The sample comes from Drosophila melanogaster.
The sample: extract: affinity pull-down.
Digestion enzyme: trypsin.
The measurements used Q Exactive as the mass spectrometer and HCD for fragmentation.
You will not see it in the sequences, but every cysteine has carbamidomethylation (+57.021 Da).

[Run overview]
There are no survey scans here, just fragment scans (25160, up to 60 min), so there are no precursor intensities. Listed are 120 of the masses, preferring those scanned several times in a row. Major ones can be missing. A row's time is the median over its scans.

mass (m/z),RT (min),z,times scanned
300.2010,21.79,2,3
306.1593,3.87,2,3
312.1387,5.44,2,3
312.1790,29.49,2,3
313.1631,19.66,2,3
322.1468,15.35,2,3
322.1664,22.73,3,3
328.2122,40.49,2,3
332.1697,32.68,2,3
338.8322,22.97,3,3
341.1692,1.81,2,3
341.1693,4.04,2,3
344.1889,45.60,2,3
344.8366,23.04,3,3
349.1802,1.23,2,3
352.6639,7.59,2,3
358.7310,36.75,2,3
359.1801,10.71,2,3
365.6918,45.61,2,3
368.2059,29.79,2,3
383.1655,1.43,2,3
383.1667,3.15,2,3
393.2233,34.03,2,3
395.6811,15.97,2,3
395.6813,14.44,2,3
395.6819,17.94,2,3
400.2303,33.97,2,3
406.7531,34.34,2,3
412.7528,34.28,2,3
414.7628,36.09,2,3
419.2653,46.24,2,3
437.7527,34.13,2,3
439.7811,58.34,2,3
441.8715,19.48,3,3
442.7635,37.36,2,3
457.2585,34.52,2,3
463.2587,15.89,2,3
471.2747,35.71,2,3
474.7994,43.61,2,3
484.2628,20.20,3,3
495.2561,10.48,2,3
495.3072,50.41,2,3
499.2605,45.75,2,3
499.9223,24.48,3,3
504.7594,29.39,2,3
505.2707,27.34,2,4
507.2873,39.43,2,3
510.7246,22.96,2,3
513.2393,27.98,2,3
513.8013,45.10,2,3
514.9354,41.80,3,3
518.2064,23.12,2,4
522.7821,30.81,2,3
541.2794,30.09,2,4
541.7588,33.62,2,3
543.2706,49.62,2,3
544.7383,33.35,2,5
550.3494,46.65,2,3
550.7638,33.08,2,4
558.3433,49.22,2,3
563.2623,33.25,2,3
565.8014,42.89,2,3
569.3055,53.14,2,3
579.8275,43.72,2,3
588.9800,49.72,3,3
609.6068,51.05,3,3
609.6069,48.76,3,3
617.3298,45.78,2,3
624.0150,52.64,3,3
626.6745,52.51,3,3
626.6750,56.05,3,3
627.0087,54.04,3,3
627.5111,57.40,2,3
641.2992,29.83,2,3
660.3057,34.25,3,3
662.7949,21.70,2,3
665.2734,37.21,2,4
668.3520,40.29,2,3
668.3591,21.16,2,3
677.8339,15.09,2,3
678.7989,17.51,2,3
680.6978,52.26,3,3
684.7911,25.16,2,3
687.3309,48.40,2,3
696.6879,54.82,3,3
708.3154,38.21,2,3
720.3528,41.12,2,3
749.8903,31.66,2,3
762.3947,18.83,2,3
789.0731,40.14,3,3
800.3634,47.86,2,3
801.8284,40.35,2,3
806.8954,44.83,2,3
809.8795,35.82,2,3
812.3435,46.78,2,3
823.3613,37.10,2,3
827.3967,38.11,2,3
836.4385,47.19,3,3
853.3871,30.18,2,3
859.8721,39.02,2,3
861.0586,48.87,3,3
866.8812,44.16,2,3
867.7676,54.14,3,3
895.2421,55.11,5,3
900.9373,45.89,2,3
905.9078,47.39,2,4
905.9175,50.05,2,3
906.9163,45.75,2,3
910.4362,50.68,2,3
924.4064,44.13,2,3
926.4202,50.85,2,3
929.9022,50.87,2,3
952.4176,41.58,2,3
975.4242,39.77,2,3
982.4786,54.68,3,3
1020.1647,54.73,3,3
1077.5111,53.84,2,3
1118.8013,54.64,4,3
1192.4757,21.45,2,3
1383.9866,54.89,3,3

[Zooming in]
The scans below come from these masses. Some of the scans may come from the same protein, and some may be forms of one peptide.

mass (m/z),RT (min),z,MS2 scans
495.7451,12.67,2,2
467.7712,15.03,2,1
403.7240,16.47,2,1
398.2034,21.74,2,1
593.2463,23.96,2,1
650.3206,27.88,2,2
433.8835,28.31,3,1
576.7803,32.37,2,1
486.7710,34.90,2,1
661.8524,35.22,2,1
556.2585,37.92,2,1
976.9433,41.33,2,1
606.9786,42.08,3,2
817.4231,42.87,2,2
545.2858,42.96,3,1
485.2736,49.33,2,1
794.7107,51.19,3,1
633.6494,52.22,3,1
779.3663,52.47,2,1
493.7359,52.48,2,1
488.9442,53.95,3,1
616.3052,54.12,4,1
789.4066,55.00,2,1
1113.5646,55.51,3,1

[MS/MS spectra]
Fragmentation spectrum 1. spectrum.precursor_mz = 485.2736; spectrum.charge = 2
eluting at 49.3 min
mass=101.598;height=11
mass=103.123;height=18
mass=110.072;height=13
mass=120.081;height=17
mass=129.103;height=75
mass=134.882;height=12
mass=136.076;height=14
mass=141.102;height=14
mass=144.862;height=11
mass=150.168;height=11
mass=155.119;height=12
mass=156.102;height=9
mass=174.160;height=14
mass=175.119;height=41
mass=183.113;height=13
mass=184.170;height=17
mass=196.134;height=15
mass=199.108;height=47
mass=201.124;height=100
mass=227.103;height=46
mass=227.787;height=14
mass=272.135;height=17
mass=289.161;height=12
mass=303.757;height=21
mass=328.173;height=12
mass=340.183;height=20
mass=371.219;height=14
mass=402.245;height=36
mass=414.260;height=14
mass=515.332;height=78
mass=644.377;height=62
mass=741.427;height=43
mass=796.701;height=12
Leading candidate: DLPELLNR
How sure: very high, 99%
Fragment assignments:
a2: 201.124
y4: 515.332
y5: 644.377
int(PE-CO): 199.108
int(PE): 227.103
y6: 741.427
y1: 175.119
y3: 402.245
y2-NH3: 272.135
y6²⁺: 371.219
y2: 289.161

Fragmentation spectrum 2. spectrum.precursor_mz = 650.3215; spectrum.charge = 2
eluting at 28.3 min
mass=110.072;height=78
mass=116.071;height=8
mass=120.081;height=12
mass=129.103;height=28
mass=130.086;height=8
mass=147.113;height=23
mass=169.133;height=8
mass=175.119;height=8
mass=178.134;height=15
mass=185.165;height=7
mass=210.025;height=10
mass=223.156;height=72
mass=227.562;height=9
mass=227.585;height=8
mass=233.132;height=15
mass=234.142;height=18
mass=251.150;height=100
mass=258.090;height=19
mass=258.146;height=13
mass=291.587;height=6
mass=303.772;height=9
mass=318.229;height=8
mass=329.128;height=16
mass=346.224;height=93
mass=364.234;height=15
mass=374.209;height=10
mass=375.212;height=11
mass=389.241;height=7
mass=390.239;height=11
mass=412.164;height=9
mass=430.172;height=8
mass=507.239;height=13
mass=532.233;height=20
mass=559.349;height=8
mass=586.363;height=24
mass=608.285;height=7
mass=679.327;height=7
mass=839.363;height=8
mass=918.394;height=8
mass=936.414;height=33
Leading candidate: HLIPCATSGESK
How sure: very high, 99%
Fragment assignments:
b2: 251.150
b3-H2O: 346.224
immonium H: 110.072
a2: 223.156
y9: 936.414
y1-H2O: 129.103
y1: 147.113
int(PC): 258.090
y2: 234.142
int(PCA): 329.128
b3: 364.234
y5: 507.239
int(PCAT): 430.172
y8: 839.363
y9-H2O: 918.394
y1-NH3: 130.086
y6: 608.285
y7: 679.327

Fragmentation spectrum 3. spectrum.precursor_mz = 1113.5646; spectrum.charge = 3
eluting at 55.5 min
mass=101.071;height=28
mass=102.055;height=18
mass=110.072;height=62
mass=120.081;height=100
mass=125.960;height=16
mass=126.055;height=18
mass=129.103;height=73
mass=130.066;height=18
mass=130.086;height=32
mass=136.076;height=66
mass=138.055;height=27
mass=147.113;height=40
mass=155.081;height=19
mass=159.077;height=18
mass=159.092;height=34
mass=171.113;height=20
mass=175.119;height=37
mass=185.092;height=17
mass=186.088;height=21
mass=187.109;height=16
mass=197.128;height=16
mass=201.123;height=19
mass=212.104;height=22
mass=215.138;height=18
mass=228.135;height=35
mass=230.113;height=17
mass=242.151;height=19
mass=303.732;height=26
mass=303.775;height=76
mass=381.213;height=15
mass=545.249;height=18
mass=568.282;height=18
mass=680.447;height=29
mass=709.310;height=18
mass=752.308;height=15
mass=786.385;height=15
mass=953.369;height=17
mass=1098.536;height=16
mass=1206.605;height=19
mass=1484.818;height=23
Leading candidate: no reliable match

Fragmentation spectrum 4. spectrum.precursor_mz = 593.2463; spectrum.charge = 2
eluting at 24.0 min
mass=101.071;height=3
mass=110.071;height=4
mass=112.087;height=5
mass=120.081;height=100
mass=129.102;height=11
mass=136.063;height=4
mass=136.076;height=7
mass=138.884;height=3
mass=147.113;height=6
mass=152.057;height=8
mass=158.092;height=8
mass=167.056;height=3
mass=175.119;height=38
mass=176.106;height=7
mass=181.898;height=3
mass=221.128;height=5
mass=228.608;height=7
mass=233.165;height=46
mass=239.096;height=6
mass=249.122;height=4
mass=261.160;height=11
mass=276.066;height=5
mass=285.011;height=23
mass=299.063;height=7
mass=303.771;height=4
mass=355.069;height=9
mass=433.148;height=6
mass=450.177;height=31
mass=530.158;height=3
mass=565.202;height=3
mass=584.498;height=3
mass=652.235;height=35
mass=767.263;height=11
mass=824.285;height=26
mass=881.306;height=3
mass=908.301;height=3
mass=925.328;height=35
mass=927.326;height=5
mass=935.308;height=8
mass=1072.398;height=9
Leading candidate: IFTGDSDCDR
How sure: very high, 99%
Fragment assignments:
immonium F: 120.081
a2: 233.165
y1: 175.119
y5: 652.235
y8: 925.328
y3: 450.177
y7: 824.285
b2: 261.160
y6: 767.263
y9: 1072.398
y1-NH3: 158.092
y3-NH3: 433.148
int(DC): 276.066
int(FT-CO): 221.128
immonium R-NH3: 112.087
int(FT): 249.122
y4: 565.202
y8-NH3: 908.301

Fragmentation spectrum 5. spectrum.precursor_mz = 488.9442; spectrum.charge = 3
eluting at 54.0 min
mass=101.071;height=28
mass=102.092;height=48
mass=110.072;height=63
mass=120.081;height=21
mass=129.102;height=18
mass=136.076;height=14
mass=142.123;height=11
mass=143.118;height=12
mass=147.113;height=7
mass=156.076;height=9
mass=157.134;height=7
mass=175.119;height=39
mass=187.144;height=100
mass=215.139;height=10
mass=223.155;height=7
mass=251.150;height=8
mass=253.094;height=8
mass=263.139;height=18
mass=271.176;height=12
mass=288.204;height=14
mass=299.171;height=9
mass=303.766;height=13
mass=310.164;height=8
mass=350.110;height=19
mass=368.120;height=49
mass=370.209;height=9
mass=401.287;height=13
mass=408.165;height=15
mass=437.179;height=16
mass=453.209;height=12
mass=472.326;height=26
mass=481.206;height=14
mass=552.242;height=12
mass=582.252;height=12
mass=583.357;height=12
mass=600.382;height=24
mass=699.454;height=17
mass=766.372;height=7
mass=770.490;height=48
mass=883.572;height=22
Leading candidate: TIDDHLAVQAIIR
How sure: very high, 99%
Fragment assignments:
a2: 187.144
immonium H: 110.072
int(DDH): 368.120
y7: 770.490
y1: 175.119
immonium Q: 101.071
y4: 472.326
y5: 600.382
y8: 883.572
y6: 699.454
int(IDDH): 481.206
y2: 288.204
y3: 401.287
y2-NH3: 271.176
b5: 582.252
y5-NH3: 583.357
b2: 215.139
int(AVQA): 370.209
int(AVQ): 299.171
int(HL): 251.150
int(DH): 253.094
int(HL-CO): 223.155
b7: 766.372

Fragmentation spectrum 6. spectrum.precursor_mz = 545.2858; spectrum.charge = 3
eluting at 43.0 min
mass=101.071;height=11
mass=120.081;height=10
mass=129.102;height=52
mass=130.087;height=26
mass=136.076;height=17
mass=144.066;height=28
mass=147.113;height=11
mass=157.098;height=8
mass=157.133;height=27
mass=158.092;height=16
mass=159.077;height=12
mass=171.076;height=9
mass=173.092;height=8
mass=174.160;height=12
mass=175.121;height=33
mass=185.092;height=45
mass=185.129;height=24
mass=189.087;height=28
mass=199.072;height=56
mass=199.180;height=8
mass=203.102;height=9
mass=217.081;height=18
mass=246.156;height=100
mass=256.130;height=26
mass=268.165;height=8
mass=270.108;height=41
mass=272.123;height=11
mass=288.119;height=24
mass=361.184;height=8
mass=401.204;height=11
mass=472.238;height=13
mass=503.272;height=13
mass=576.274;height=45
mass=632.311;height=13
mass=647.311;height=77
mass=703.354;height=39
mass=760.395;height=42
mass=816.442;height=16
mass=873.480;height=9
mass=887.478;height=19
Leading candidate: DTALASTTLIASQDAR
How sure: very high, 99%
Fragment assignments:
y2: 246.156
y6: 647.311
b2-H2O: 199.072
y5: 576.274
int(TT-H2O): 185.092
y7: 760.395
b3-H2O: 270.108
y1: 175.121
a2: 189.087
int(AL-CO): 157.133
b3: 288.119
int(AL): 185.129
b2: 217.081
y1-NH3: 158.092
b5: 472.238
int(AS): 159.077
b4: 401.204
immonium Q: 101.071
int(TT): 203.102
y8: 873.480
y3: 361.184
int(TA): 173.092

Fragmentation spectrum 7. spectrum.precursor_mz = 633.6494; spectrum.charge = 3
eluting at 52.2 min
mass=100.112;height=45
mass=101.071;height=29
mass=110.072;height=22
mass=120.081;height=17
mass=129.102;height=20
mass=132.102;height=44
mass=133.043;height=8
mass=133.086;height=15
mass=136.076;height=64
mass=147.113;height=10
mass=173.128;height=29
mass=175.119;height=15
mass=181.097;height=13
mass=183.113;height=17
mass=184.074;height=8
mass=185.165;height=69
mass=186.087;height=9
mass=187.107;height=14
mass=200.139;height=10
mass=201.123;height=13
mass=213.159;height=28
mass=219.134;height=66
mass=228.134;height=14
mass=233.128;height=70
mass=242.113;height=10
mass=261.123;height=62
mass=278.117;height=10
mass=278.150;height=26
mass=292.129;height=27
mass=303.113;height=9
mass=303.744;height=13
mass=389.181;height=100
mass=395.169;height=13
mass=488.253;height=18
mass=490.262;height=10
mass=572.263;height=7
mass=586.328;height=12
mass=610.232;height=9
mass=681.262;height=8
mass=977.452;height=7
Leading candidate: no reliable match

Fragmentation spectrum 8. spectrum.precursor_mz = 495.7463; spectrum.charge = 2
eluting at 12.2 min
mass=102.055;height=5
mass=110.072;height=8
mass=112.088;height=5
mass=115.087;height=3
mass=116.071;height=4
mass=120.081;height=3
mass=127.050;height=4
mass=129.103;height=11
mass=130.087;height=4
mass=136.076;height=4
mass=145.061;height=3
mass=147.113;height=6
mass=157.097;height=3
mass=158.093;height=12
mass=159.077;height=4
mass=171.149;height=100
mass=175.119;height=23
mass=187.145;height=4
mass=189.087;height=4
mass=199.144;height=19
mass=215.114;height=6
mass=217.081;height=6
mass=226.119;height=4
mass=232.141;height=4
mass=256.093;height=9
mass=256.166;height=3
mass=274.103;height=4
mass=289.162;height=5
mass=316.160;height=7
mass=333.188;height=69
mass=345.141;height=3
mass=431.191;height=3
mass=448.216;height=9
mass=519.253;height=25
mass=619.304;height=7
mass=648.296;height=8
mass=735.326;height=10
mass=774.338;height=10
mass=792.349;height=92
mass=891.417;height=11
Leading candidate: VVGSEADTGR
How sure: very high, 99%
Fragment assignments:
a2: 171.149
y8: 792.349
y3: 333.188
y5: 519.253
y1: 175.119
b2: 199.144
y1-NH3: 158.093
y9: 891.417
int(VG-CO): 129.103
y7: 735.326
y8-H2O: 774.338
y4: 448.216
int(GSE-H2O): 256.093
y6: 648.296
y3-NH3: 316.160
int(SE): 217.081
y2-NH3: 215.114
immonium R-NH3: 112.088
immonium E: 102.055
y2: 232.141
int(SE-CO): 189.087
int(GSE): 274.103
int(GS-H2O): 127.050
int(TG): 159.077
int(GS): 145.061
int(GSEA): 345.141
int(VG): 157.097
y4-NH3: 431.191
b3: 256.166

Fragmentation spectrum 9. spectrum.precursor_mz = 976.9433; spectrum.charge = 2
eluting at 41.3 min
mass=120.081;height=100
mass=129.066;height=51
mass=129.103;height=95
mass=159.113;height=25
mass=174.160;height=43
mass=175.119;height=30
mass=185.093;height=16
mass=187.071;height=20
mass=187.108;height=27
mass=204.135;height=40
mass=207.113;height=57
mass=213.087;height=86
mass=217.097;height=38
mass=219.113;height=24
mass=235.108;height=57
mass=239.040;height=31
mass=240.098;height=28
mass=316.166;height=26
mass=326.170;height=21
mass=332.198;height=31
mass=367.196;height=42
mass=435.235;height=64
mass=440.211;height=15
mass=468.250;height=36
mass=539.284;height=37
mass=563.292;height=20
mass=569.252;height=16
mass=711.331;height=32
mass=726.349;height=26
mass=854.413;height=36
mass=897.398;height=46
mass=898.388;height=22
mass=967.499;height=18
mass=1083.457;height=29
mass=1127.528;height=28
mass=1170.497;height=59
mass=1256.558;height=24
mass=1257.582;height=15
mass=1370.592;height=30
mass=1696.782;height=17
Leading candidate: EQPDLNECIQYQPYR
How sure: very high, 99%
Fragment assignments:
y3: 435.235
y6: 854.413
y1: 175.119
y10: 1370.592
b2-H2O: 240.098
y8: 1127.528
y5: 726.349
y9: 1256.558
int(PDL): 326.170
y4: 563.292
y7: 967.499
int(PDLNE): 569.252
int(PDLN): 440.211

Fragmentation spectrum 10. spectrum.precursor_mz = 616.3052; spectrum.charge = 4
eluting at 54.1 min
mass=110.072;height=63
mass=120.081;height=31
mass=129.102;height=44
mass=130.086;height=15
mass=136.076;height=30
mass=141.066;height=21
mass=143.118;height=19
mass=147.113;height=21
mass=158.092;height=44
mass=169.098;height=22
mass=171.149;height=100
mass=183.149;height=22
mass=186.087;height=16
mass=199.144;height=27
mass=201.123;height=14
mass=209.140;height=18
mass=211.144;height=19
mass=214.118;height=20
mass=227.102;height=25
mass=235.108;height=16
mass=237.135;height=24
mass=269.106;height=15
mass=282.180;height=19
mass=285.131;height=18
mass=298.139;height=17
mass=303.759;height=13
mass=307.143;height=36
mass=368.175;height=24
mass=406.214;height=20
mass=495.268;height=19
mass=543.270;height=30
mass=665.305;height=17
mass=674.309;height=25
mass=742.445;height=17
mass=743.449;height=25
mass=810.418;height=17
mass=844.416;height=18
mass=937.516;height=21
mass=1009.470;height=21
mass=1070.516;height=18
Leading candidate: VVNAPIFHVNADDPEAVMHVCK
How sure: high, 90%
Fragment assignments:
a2: 171.149
immonium H: 110.072
int(NA-CO): 158.092
y1-H2O: 129.102
y2: 307.143
immonium F: 120.081
y4: 543.270
b2: 199.144
y5: 674.309
int(PE): 227.102
int(HV): 237.135
int(VMH): 368.175
int(AP): 169.098
int(PI-CO): 183.149
y1: 147.113
y3: 406.214
int(VN): 214.118
int(API): 282.180
int(PIFH): 495.268
int(PI): 211.144
int(HV-CO): 209.140
y7: 844.416
y9: 1070.516
int(PEAVMH): 665.305
int(PEA): 298.139
int(NA): 186.087
int(MH): 269.106
y1-NH3: 130.086

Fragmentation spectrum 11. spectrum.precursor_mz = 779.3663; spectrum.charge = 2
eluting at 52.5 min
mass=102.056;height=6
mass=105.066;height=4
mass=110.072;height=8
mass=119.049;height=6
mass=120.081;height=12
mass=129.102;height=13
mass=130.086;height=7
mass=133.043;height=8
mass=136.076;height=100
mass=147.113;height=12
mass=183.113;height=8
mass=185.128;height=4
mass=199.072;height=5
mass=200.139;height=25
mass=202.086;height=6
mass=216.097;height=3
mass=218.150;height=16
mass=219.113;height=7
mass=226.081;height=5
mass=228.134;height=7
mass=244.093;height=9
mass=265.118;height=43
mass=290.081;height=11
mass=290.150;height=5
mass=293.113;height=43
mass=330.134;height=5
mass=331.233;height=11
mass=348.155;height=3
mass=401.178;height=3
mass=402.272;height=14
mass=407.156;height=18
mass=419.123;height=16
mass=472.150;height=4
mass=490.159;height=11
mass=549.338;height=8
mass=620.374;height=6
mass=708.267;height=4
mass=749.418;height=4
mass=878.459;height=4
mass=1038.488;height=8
Leading candidate: YENICEEAFALAK
How sure: very high, 99%
Fragment assignments:
immonium Y: 136.076
b2: 293.113
a2: 265.118
y2-H2O: 200.139
b3: 407.156
y2: 218.150
int(CEE): 419.123
y4: 402.272
y1-H2O: 129.102
y1: 147.113
immonium F: 120.081
y3: 331.233
int(CE): 290.081
int(CEEA): 490.159
int(EN): 244.093
y9: 1038.488
y5: 549.338
immonium C(cam): 133.043
int(AF): 219.113
y1-NH3: 130.086
int(NI): 228.134
y6: 620.374
immonium E: 102.056
int(AFA): 290.150
int(EN-H2O): 226.081
y7: 749.418
y8: 878.459
int(AL): 185.128
int(EN-CO): 216.097
int(EAF): 348.155

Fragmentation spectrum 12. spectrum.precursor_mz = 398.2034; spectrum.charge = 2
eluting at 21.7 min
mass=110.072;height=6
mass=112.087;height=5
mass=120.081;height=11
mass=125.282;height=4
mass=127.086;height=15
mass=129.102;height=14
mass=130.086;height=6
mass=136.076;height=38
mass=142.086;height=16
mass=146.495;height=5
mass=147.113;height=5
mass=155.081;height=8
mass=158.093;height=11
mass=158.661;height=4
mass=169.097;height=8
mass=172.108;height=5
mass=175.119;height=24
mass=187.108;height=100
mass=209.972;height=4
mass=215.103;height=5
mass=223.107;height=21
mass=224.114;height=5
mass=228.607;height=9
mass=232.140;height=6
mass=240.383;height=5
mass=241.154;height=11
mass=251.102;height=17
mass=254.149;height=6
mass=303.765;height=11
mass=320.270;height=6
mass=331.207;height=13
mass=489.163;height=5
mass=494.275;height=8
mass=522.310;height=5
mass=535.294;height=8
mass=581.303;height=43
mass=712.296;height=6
Leading candidate: DVSYVGR
How sure: very high, 99%
Fragment assignments:
a2: 187.108
y5: 581.303
immonium Y: 136.076
y1: 175.119
int(SY-CO): 223.107
int(SY): 251.102
y3: 331.207
y1-NH3: 158.093
y4: 494.275
y2: 232.140
b2: 215.103
immonium R-NH3: 112.087

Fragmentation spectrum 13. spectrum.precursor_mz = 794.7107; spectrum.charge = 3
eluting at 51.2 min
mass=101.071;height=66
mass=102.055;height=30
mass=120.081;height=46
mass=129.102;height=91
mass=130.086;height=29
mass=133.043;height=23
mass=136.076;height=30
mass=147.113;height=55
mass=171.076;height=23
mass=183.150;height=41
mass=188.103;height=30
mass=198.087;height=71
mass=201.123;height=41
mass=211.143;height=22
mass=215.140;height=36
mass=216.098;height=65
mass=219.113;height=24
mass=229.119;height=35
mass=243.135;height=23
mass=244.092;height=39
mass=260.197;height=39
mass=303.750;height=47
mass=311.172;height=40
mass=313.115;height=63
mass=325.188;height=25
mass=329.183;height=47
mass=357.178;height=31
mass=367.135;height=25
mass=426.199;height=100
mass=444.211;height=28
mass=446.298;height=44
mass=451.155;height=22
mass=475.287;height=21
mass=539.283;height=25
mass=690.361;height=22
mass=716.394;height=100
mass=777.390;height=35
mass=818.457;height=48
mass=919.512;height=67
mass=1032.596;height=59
Leading candidate: NTIAFMETSEGCPLNPGSSLQK via the M+1 peak
How sure: low, 60%
Fragment assignments:
y7: 716.394
y1-H2O: 129.102
b2-H2O: 198.087
immonium Q: 101.071
b2: 216.098
y1: 147.113
b3: 329.183
immonium F: 120.081
b3-H2O: 311.172
a2: 188.103
immonium E: 102.055
y1-NH3: 130.086
int(PLN): 325.188
immonium C(cam): 133.043
y4: 475.287

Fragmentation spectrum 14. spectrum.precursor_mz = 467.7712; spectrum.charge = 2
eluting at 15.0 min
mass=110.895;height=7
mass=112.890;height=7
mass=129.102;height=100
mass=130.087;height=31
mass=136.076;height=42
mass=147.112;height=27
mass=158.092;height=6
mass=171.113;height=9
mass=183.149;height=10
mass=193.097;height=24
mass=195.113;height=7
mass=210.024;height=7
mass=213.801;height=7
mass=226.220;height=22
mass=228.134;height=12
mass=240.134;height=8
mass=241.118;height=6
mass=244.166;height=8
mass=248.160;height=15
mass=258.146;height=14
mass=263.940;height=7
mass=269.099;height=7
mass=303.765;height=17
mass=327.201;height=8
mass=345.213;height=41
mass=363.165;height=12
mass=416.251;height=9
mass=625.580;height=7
Leading candidate: KVQYAPTK
How sure: high, 85%
Competing matches: KQAVYPTK, very low, 10%
More than one peptide fits the precursor and some of the fragments.
Fragment assignments (first sequence):
y1-H2O: 129.102
immonium Y: 136.076
y3: 345.213
y1-NH3: 130.087
y1: 147.112
y2: 248.160
int(QYA): 363.165
y4: 416.251
y3-H2O: 327.201

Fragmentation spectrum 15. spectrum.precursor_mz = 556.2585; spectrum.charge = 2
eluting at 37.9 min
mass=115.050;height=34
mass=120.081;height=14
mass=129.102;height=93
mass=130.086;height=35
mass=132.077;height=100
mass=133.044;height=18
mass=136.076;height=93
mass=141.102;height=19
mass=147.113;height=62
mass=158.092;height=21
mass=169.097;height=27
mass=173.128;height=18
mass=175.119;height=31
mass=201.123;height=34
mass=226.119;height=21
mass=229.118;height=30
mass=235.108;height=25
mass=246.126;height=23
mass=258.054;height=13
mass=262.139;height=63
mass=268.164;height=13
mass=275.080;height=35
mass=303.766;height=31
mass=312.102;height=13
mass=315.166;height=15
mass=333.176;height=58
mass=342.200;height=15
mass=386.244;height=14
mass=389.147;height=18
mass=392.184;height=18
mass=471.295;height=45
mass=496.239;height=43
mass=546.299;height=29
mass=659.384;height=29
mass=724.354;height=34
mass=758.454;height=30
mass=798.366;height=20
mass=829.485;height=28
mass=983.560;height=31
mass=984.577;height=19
Leading candidate: NCLDLYADK
How sure: very high, 99%
Fragment assignments:
y1-H2O: 129.102
immonium Y: 136.076
y2: 262.139
y1: 147.113
y3: 333.176
y4: 496.239
b2: 275.080
y1-NH3: 130.086
y6: 724.354
immonium C(cam): 133.044
int(CLD): 389.147
int(DLY): 392.184
y3-H2O: 315.166
int(LDL): 342.200
b2-NH3: 258.054

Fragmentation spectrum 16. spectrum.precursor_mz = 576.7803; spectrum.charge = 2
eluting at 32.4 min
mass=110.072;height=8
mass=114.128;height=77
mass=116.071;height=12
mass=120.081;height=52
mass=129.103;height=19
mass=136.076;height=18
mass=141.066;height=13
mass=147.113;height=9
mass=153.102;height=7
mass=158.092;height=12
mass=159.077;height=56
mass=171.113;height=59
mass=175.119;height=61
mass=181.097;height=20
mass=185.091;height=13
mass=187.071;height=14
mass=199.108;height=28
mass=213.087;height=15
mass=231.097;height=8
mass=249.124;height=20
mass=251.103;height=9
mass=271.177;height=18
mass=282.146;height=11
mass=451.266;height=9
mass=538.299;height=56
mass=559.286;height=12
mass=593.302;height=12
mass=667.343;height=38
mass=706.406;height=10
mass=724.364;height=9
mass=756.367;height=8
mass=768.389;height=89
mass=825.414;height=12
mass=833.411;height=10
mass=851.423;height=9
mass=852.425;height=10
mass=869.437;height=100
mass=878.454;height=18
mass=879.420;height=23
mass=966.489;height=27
Leading candidate: DAPTTESYLR
How sure: very high, 99%
Fragment assignments:
y7: 869.437
y6: 768.389
y1: 175.119
int(PT-CO): 171.113
a2: 159.077
y4: 538.299
y5: 667.343
int(PT): 199.108
y8: 966.489
int(PT-H2O): 181.097
immonium Y: 136.076
y2-NH3: 271.177
int(TE-H2O): 213.087
b2: 187.071
y1-NH3: 158.092
y7-H2O+i: 852.425
y7-H2O: 851.423
y3: 451.266
int(SY): 251.103
int(TE): 231.097

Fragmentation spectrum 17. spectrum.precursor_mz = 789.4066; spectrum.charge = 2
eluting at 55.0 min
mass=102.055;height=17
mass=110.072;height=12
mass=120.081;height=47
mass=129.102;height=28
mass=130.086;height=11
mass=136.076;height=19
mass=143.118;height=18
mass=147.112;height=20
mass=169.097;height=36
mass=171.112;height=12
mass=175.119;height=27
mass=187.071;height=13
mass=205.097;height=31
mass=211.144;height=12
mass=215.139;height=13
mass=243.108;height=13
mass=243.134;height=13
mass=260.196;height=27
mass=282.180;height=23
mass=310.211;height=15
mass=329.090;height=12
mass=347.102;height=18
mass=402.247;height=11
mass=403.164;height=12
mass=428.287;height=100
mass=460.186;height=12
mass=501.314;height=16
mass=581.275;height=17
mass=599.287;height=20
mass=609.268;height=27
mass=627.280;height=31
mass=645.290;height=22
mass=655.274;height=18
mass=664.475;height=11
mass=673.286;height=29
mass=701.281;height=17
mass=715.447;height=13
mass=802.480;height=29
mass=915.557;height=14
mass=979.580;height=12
Leading candidate: FGLEGCEIMIPALK
How sure: high, 90%
Fragment assignments:
y4: 428.287
immonium F: 120.081
b2: 205.097
y1-H2O: 129.102
y2: 260.196
int(IPA): 282.180
y1: 147.112
int(EGC): 347.102
immonium E: 102.055
int(EGC-H2O): 329.090
int(CEI): 403.164
int(LEGC): 460.186
y1-NH3: 130.086

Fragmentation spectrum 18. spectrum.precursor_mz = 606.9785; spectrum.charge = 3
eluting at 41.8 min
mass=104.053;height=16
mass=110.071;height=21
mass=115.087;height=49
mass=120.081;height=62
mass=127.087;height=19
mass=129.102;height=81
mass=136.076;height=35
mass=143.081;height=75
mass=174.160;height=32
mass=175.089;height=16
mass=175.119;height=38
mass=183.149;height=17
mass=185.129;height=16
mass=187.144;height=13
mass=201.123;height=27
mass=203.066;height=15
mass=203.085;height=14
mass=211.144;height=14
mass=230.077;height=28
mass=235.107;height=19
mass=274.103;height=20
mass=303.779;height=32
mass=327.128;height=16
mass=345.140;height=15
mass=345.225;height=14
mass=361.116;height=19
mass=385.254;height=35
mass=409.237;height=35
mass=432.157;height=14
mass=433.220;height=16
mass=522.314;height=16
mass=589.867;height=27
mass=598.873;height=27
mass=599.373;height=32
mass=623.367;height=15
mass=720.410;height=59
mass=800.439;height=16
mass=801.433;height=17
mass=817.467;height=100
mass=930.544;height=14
Leading candidate: AASDIAMNDLPPTHPIR
How sure: very high, 99%
Fragment assignments:
y7: 817.467
b2: 143.081
y6: 720.410
a2: 115.087
y1: 175.119
y3: 385.254
y7²⁺: 409.237
int(ND): 230.077
immonium H: 110.071
int(ASD): 274.103
int(MND): 361.116
int(LP-CO): 183.149
int(IA): 185.129
int(PPTH): 433.220
y7-NH3: 800.439
b4-H2O: 327.128
y4: 522.314
int(AM-CO): 175.089
immonium M: 104.053
b4: 345.140
int(SD): 203.066
y5: 623.367
int(AM): 203.085
int(LP): 211.144
y8: 930.544
int(AMND): 432.157

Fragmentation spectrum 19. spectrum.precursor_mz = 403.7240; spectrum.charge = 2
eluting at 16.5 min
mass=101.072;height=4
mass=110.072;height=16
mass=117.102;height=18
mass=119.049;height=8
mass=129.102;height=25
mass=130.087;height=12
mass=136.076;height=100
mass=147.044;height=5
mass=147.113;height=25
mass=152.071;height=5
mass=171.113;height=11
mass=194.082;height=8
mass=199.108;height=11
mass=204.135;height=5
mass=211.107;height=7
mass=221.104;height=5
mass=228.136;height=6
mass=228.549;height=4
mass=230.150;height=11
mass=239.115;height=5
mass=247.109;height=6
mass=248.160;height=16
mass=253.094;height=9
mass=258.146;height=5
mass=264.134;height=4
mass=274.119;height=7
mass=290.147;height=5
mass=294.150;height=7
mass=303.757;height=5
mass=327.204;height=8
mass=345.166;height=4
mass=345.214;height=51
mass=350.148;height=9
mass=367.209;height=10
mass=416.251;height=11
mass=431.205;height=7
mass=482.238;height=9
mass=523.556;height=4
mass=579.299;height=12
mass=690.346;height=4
Against scan 14, the neutral mass is about 128.09 Da lighter. Recurring here: scan 14's y1, y2, y3 and y4.
Leading candidate: VQYAPTK
How sure: high, 95%
Fragment assignments:
immonium Y: 136.076
y3: 345.214
y1: 147.113
y1-H2O: 129.102
y2: 248.160
y1-NH3: 130.087
int(PT): 199.108
y2-H2O: 230.150
int(PT-CO): 171.113
y4: 416.251
y3-H2O: 327.204
b2-NH3: 211.107
b2: 228.136
y6-NH3: 690.346
immonium Q: 101.072

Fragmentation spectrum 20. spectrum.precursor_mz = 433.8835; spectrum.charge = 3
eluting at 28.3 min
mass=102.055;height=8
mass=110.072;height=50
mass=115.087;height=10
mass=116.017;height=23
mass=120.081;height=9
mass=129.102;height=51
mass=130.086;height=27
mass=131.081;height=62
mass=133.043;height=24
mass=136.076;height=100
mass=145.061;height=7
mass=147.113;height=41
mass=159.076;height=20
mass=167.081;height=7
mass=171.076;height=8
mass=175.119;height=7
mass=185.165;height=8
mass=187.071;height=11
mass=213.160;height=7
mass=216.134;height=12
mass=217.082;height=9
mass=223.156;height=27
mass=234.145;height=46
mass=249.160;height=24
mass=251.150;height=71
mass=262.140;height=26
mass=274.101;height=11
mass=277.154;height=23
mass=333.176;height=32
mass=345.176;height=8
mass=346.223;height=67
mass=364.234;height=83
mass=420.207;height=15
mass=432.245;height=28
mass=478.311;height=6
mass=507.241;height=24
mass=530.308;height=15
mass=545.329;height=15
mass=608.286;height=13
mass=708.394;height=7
Same neutral mass as scan 2, in a different charge state and at about the same time. The peaks in common include scan 2's b2, b3, y1, y2, y5 and y6.
Leading candidate: HLIPCATSGESK
How sure: very high, 99%
Fragment assignments:
b3: 364.234
b2: 251.150
b3-H2O: 346.223
y1-H2O: 129.102
immonium H: 110.072
y2: 234.145
y1: 147.113
y1-NH3: 130.086
a2: 223.156
y5: 507.241
immonium C(cam): 133.043
int(GE-CO): 159.076
y4: 420.207
y6: 608.286
y2-H2O: 216.134
int(SGE): 274.101
int(GE): 187.071
int(ES): 217.082
y3-H2O: 345.176
immonium E: 102.055
int(SG): 145.061

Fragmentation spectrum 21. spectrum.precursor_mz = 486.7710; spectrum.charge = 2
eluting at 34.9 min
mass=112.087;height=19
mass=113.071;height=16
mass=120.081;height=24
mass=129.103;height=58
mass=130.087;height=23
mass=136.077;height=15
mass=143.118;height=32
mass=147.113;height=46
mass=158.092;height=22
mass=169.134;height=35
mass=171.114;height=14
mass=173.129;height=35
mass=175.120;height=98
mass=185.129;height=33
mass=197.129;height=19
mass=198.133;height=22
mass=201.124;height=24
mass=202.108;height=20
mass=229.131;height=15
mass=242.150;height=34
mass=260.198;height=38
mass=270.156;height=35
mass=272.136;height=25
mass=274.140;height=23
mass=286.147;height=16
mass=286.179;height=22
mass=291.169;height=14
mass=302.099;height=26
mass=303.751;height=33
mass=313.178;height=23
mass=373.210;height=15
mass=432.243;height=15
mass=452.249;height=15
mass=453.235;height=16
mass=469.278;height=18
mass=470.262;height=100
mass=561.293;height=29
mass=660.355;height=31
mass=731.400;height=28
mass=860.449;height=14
Leading candidate: AGIAVEGDIK
How sure: very high, 99%
Fragment assignments:
y1-H2O: 129.103
y1: 147.113
y2: 260.198
b3: 242.150
y6: 660.355
y5: 561.293
y7: 731.400
int(EGD): 302.099
y1-NH3: 130.087
y4: 432.243

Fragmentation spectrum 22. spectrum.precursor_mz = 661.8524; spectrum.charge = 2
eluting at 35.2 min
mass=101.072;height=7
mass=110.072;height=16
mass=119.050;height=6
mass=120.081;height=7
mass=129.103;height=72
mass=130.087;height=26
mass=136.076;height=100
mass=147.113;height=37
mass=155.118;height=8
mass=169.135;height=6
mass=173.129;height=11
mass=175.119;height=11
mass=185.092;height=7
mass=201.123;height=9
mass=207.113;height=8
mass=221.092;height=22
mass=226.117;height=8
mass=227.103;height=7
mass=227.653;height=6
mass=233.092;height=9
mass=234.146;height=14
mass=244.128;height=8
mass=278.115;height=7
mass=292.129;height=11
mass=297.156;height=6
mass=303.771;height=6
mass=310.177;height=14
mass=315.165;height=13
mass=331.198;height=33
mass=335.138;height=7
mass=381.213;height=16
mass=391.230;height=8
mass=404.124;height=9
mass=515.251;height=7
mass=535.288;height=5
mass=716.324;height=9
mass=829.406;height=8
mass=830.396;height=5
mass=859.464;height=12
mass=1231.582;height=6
Leading candidate: KDAAENSLIAYK
How sure: very high, 99%
Fragment assignments:
immonium Y: 136.076
y1-H2O: 129.103
y1: 147.113
y1-NH3: 130.087
y3: 381.213
y2: 310.177
b3: 315.165
int(SL-CO): 173.129
b7: 716.324
int(SL): 201.123
b2-H2O: 226.117
b2: 244.128
b8: 829.406
b2-NH3: 227.103
b5: 515.251
b3-H2O: 297.156

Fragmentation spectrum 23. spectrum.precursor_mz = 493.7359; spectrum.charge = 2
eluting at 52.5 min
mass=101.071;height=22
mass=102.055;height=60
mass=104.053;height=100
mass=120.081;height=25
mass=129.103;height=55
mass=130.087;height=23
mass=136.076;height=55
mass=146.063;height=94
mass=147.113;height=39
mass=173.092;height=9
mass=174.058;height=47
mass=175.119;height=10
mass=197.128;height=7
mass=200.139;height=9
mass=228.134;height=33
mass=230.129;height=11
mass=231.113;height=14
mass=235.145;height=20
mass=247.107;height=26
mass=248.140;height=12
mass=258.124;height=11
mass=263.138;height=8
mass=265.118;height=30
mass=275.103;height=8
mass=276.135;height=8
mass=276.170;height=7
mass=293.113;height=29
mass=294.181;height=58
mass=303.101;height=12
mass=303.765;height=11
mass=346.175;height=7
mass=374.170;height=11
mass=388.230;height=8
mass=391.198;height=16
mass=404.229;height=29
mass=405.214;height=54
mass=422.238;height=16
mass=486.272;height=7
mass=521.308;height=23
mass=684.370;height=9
Leading candidate: [Acetyl]-MEYVQFK
How sure: very high, 99%
Fragment assignments:
immonium M: 104.053
a1: 146.063
immonium E: 102.055
y2: 294.181
y1-H2O: 129.103
immonium Y: 136.076
y3-NH3: 405.214
b1: 174.058
y1: 147.113
int(VQ): 228.134
int(EY-CO): 265.118
y3-H2O: 404.229
int(EY): 293.113
immonium F: 120.081
y4: 521.308
y1-NH3: 130.087
immonium Q: 101.071
int(YV-CO): 235.145
int(YVQ): 391.198
y3: 422.238
b2: 303.101
int(QF-CO): 248.140
int(VQ-CO): 200.139
y5: 684.370
int(QF): 276.135
a2: 275.103
int(YV): 263.138
y2-H2O: 276.170

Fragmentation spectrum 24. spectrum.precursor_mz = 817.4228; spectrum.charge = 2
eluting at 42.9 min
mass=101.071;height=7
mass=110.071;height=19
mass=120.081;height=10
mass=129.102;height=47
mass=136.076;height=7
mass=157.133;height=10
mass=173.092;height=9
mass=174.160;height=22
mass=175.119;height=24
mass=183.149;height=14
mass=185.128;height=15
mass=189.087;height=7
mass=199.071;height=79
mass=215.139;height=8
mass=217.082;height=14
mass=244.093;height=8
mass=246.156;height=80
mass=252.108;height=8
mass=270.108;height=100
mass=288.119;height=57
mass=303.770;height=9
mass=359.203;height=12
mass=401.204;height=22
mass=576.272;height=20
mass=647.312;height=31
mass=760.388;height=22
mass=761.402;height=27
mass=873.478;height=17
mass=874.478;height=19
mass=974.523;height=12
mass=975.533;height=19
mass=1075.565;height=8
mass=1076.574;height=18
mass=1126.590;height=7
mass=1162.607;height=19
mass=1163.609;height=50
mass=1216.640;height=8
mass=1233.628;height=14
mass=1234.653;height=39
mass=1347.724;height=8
Same neutral mass as scan 6, at another charge and at about the same time. Recurring here: scan 6's b3, b4, y1, y2, y5, y6, y7 and y8.
Leading candidate: DTALASTTLIASQDAR
How sure: very high, 99%
Fragment assignments:
b3-H2O: 270.108
y2: 246.156
b2-H2O: 199.071
b3: 288.119
y6: 647.312
y1: 175.119
b4: 401.204
y7: 760.388
y5: 576.272
y11: 1162.607
y8+i: 874.478
y8: 873.478
int(AL): 185.128
b2: 217.082
y9: 974.523
int(AL-CO): 157.133
int(TA): 173.092
int(QD): 244.093
y10: 1075.565
int(TL): 215.139
a2: 189.087
immonium Q: 101.071

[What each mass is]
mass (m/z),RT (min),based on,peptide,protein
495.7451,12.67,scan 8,VVGSEADTGR,Zasp66
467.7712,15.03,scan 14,KVQYAPTK,Arr1
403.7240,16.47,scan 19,VQYAPTK,Arr1
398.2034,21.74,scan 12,DVSYVGR,a variant or close relative of Ogdh1
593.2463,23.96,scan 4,IFTGDSDCDR,Arr1
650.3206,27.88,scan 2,HLIPCATSGESK,14-3-3epsilon
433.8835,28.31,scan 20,HLIPCATSGESK,14-3-3epsilon
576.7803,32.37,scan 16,DAPTTESYLR,Zasp66
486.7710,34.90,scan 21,AGIAVEGDIK,Arr1
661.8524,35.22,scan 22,KDAAENSLIAYK,14-3-3epsilon
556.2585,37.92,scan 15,NCLDLYADK,Ogdh1
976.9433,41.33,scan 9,EQPDLNECIQYQPYR,Zasp66
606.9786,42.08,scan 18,AASDIAMNDLPPTHPIR,14-3-3epsilon
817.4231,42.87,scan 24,DTALASTTLIASQDAR,Arr1
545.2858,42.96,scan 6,DTALASTTLIASQDAR,Arr1
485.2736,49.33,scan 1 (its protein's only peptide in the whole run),DLPELLNR,ALiX (rests on one peptide)
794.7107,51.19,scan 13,NTIAFMETSEGCPLNPGSSLQK via the M+1 peak (uncertain),"Arr1, if the peptide is right"
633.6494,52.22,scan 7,unlabelled,-
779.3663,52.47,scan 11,YENICEEAFALAK,Ogdh1
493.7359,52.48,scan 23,[Acetyl]-MEYVQFK,Zasp66
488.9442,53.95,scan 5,TIDDHLAVQAIIR,Ogdh1
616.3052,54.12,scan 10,VVNAPIFHVNADDPEAVMHVCK,Ogdh1
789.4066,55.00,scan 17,FGLEGCEIMIPALK,Ogdh1
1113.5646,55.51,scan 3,unlabelled,-

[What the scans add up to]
- Scans 2, 18, 20 and 22: 3 peptides of 14-3-3 protein epsilon (14-3-3epsilon, P92177). These scans cover residues 107-118 and 142-170 of its 262 residues.
- Scans 4, 6, 14, 19, 21 and 24: 5 peptides of Phosrestin-2 (Arr1, P15372). These scans cover residues 147-156, 169-176, 286-295 and 298-313 of its 364 residues. Scan 13 may belong here too.
- Scans 5, 10, 11, 12, 15 and 17: 6 peptides of 2-oxoglutarate dehydrogenase, mitochondrial (Ogdh1, A8JNU6) or of its close relatives.
- Scans 8, 9, 16 and 23: 4 peptides of HL08110p (Zasp66, Q9VSN2). These scans cover residues 1-7, 16-30, 44-53 and 85-94 of its 239 residues.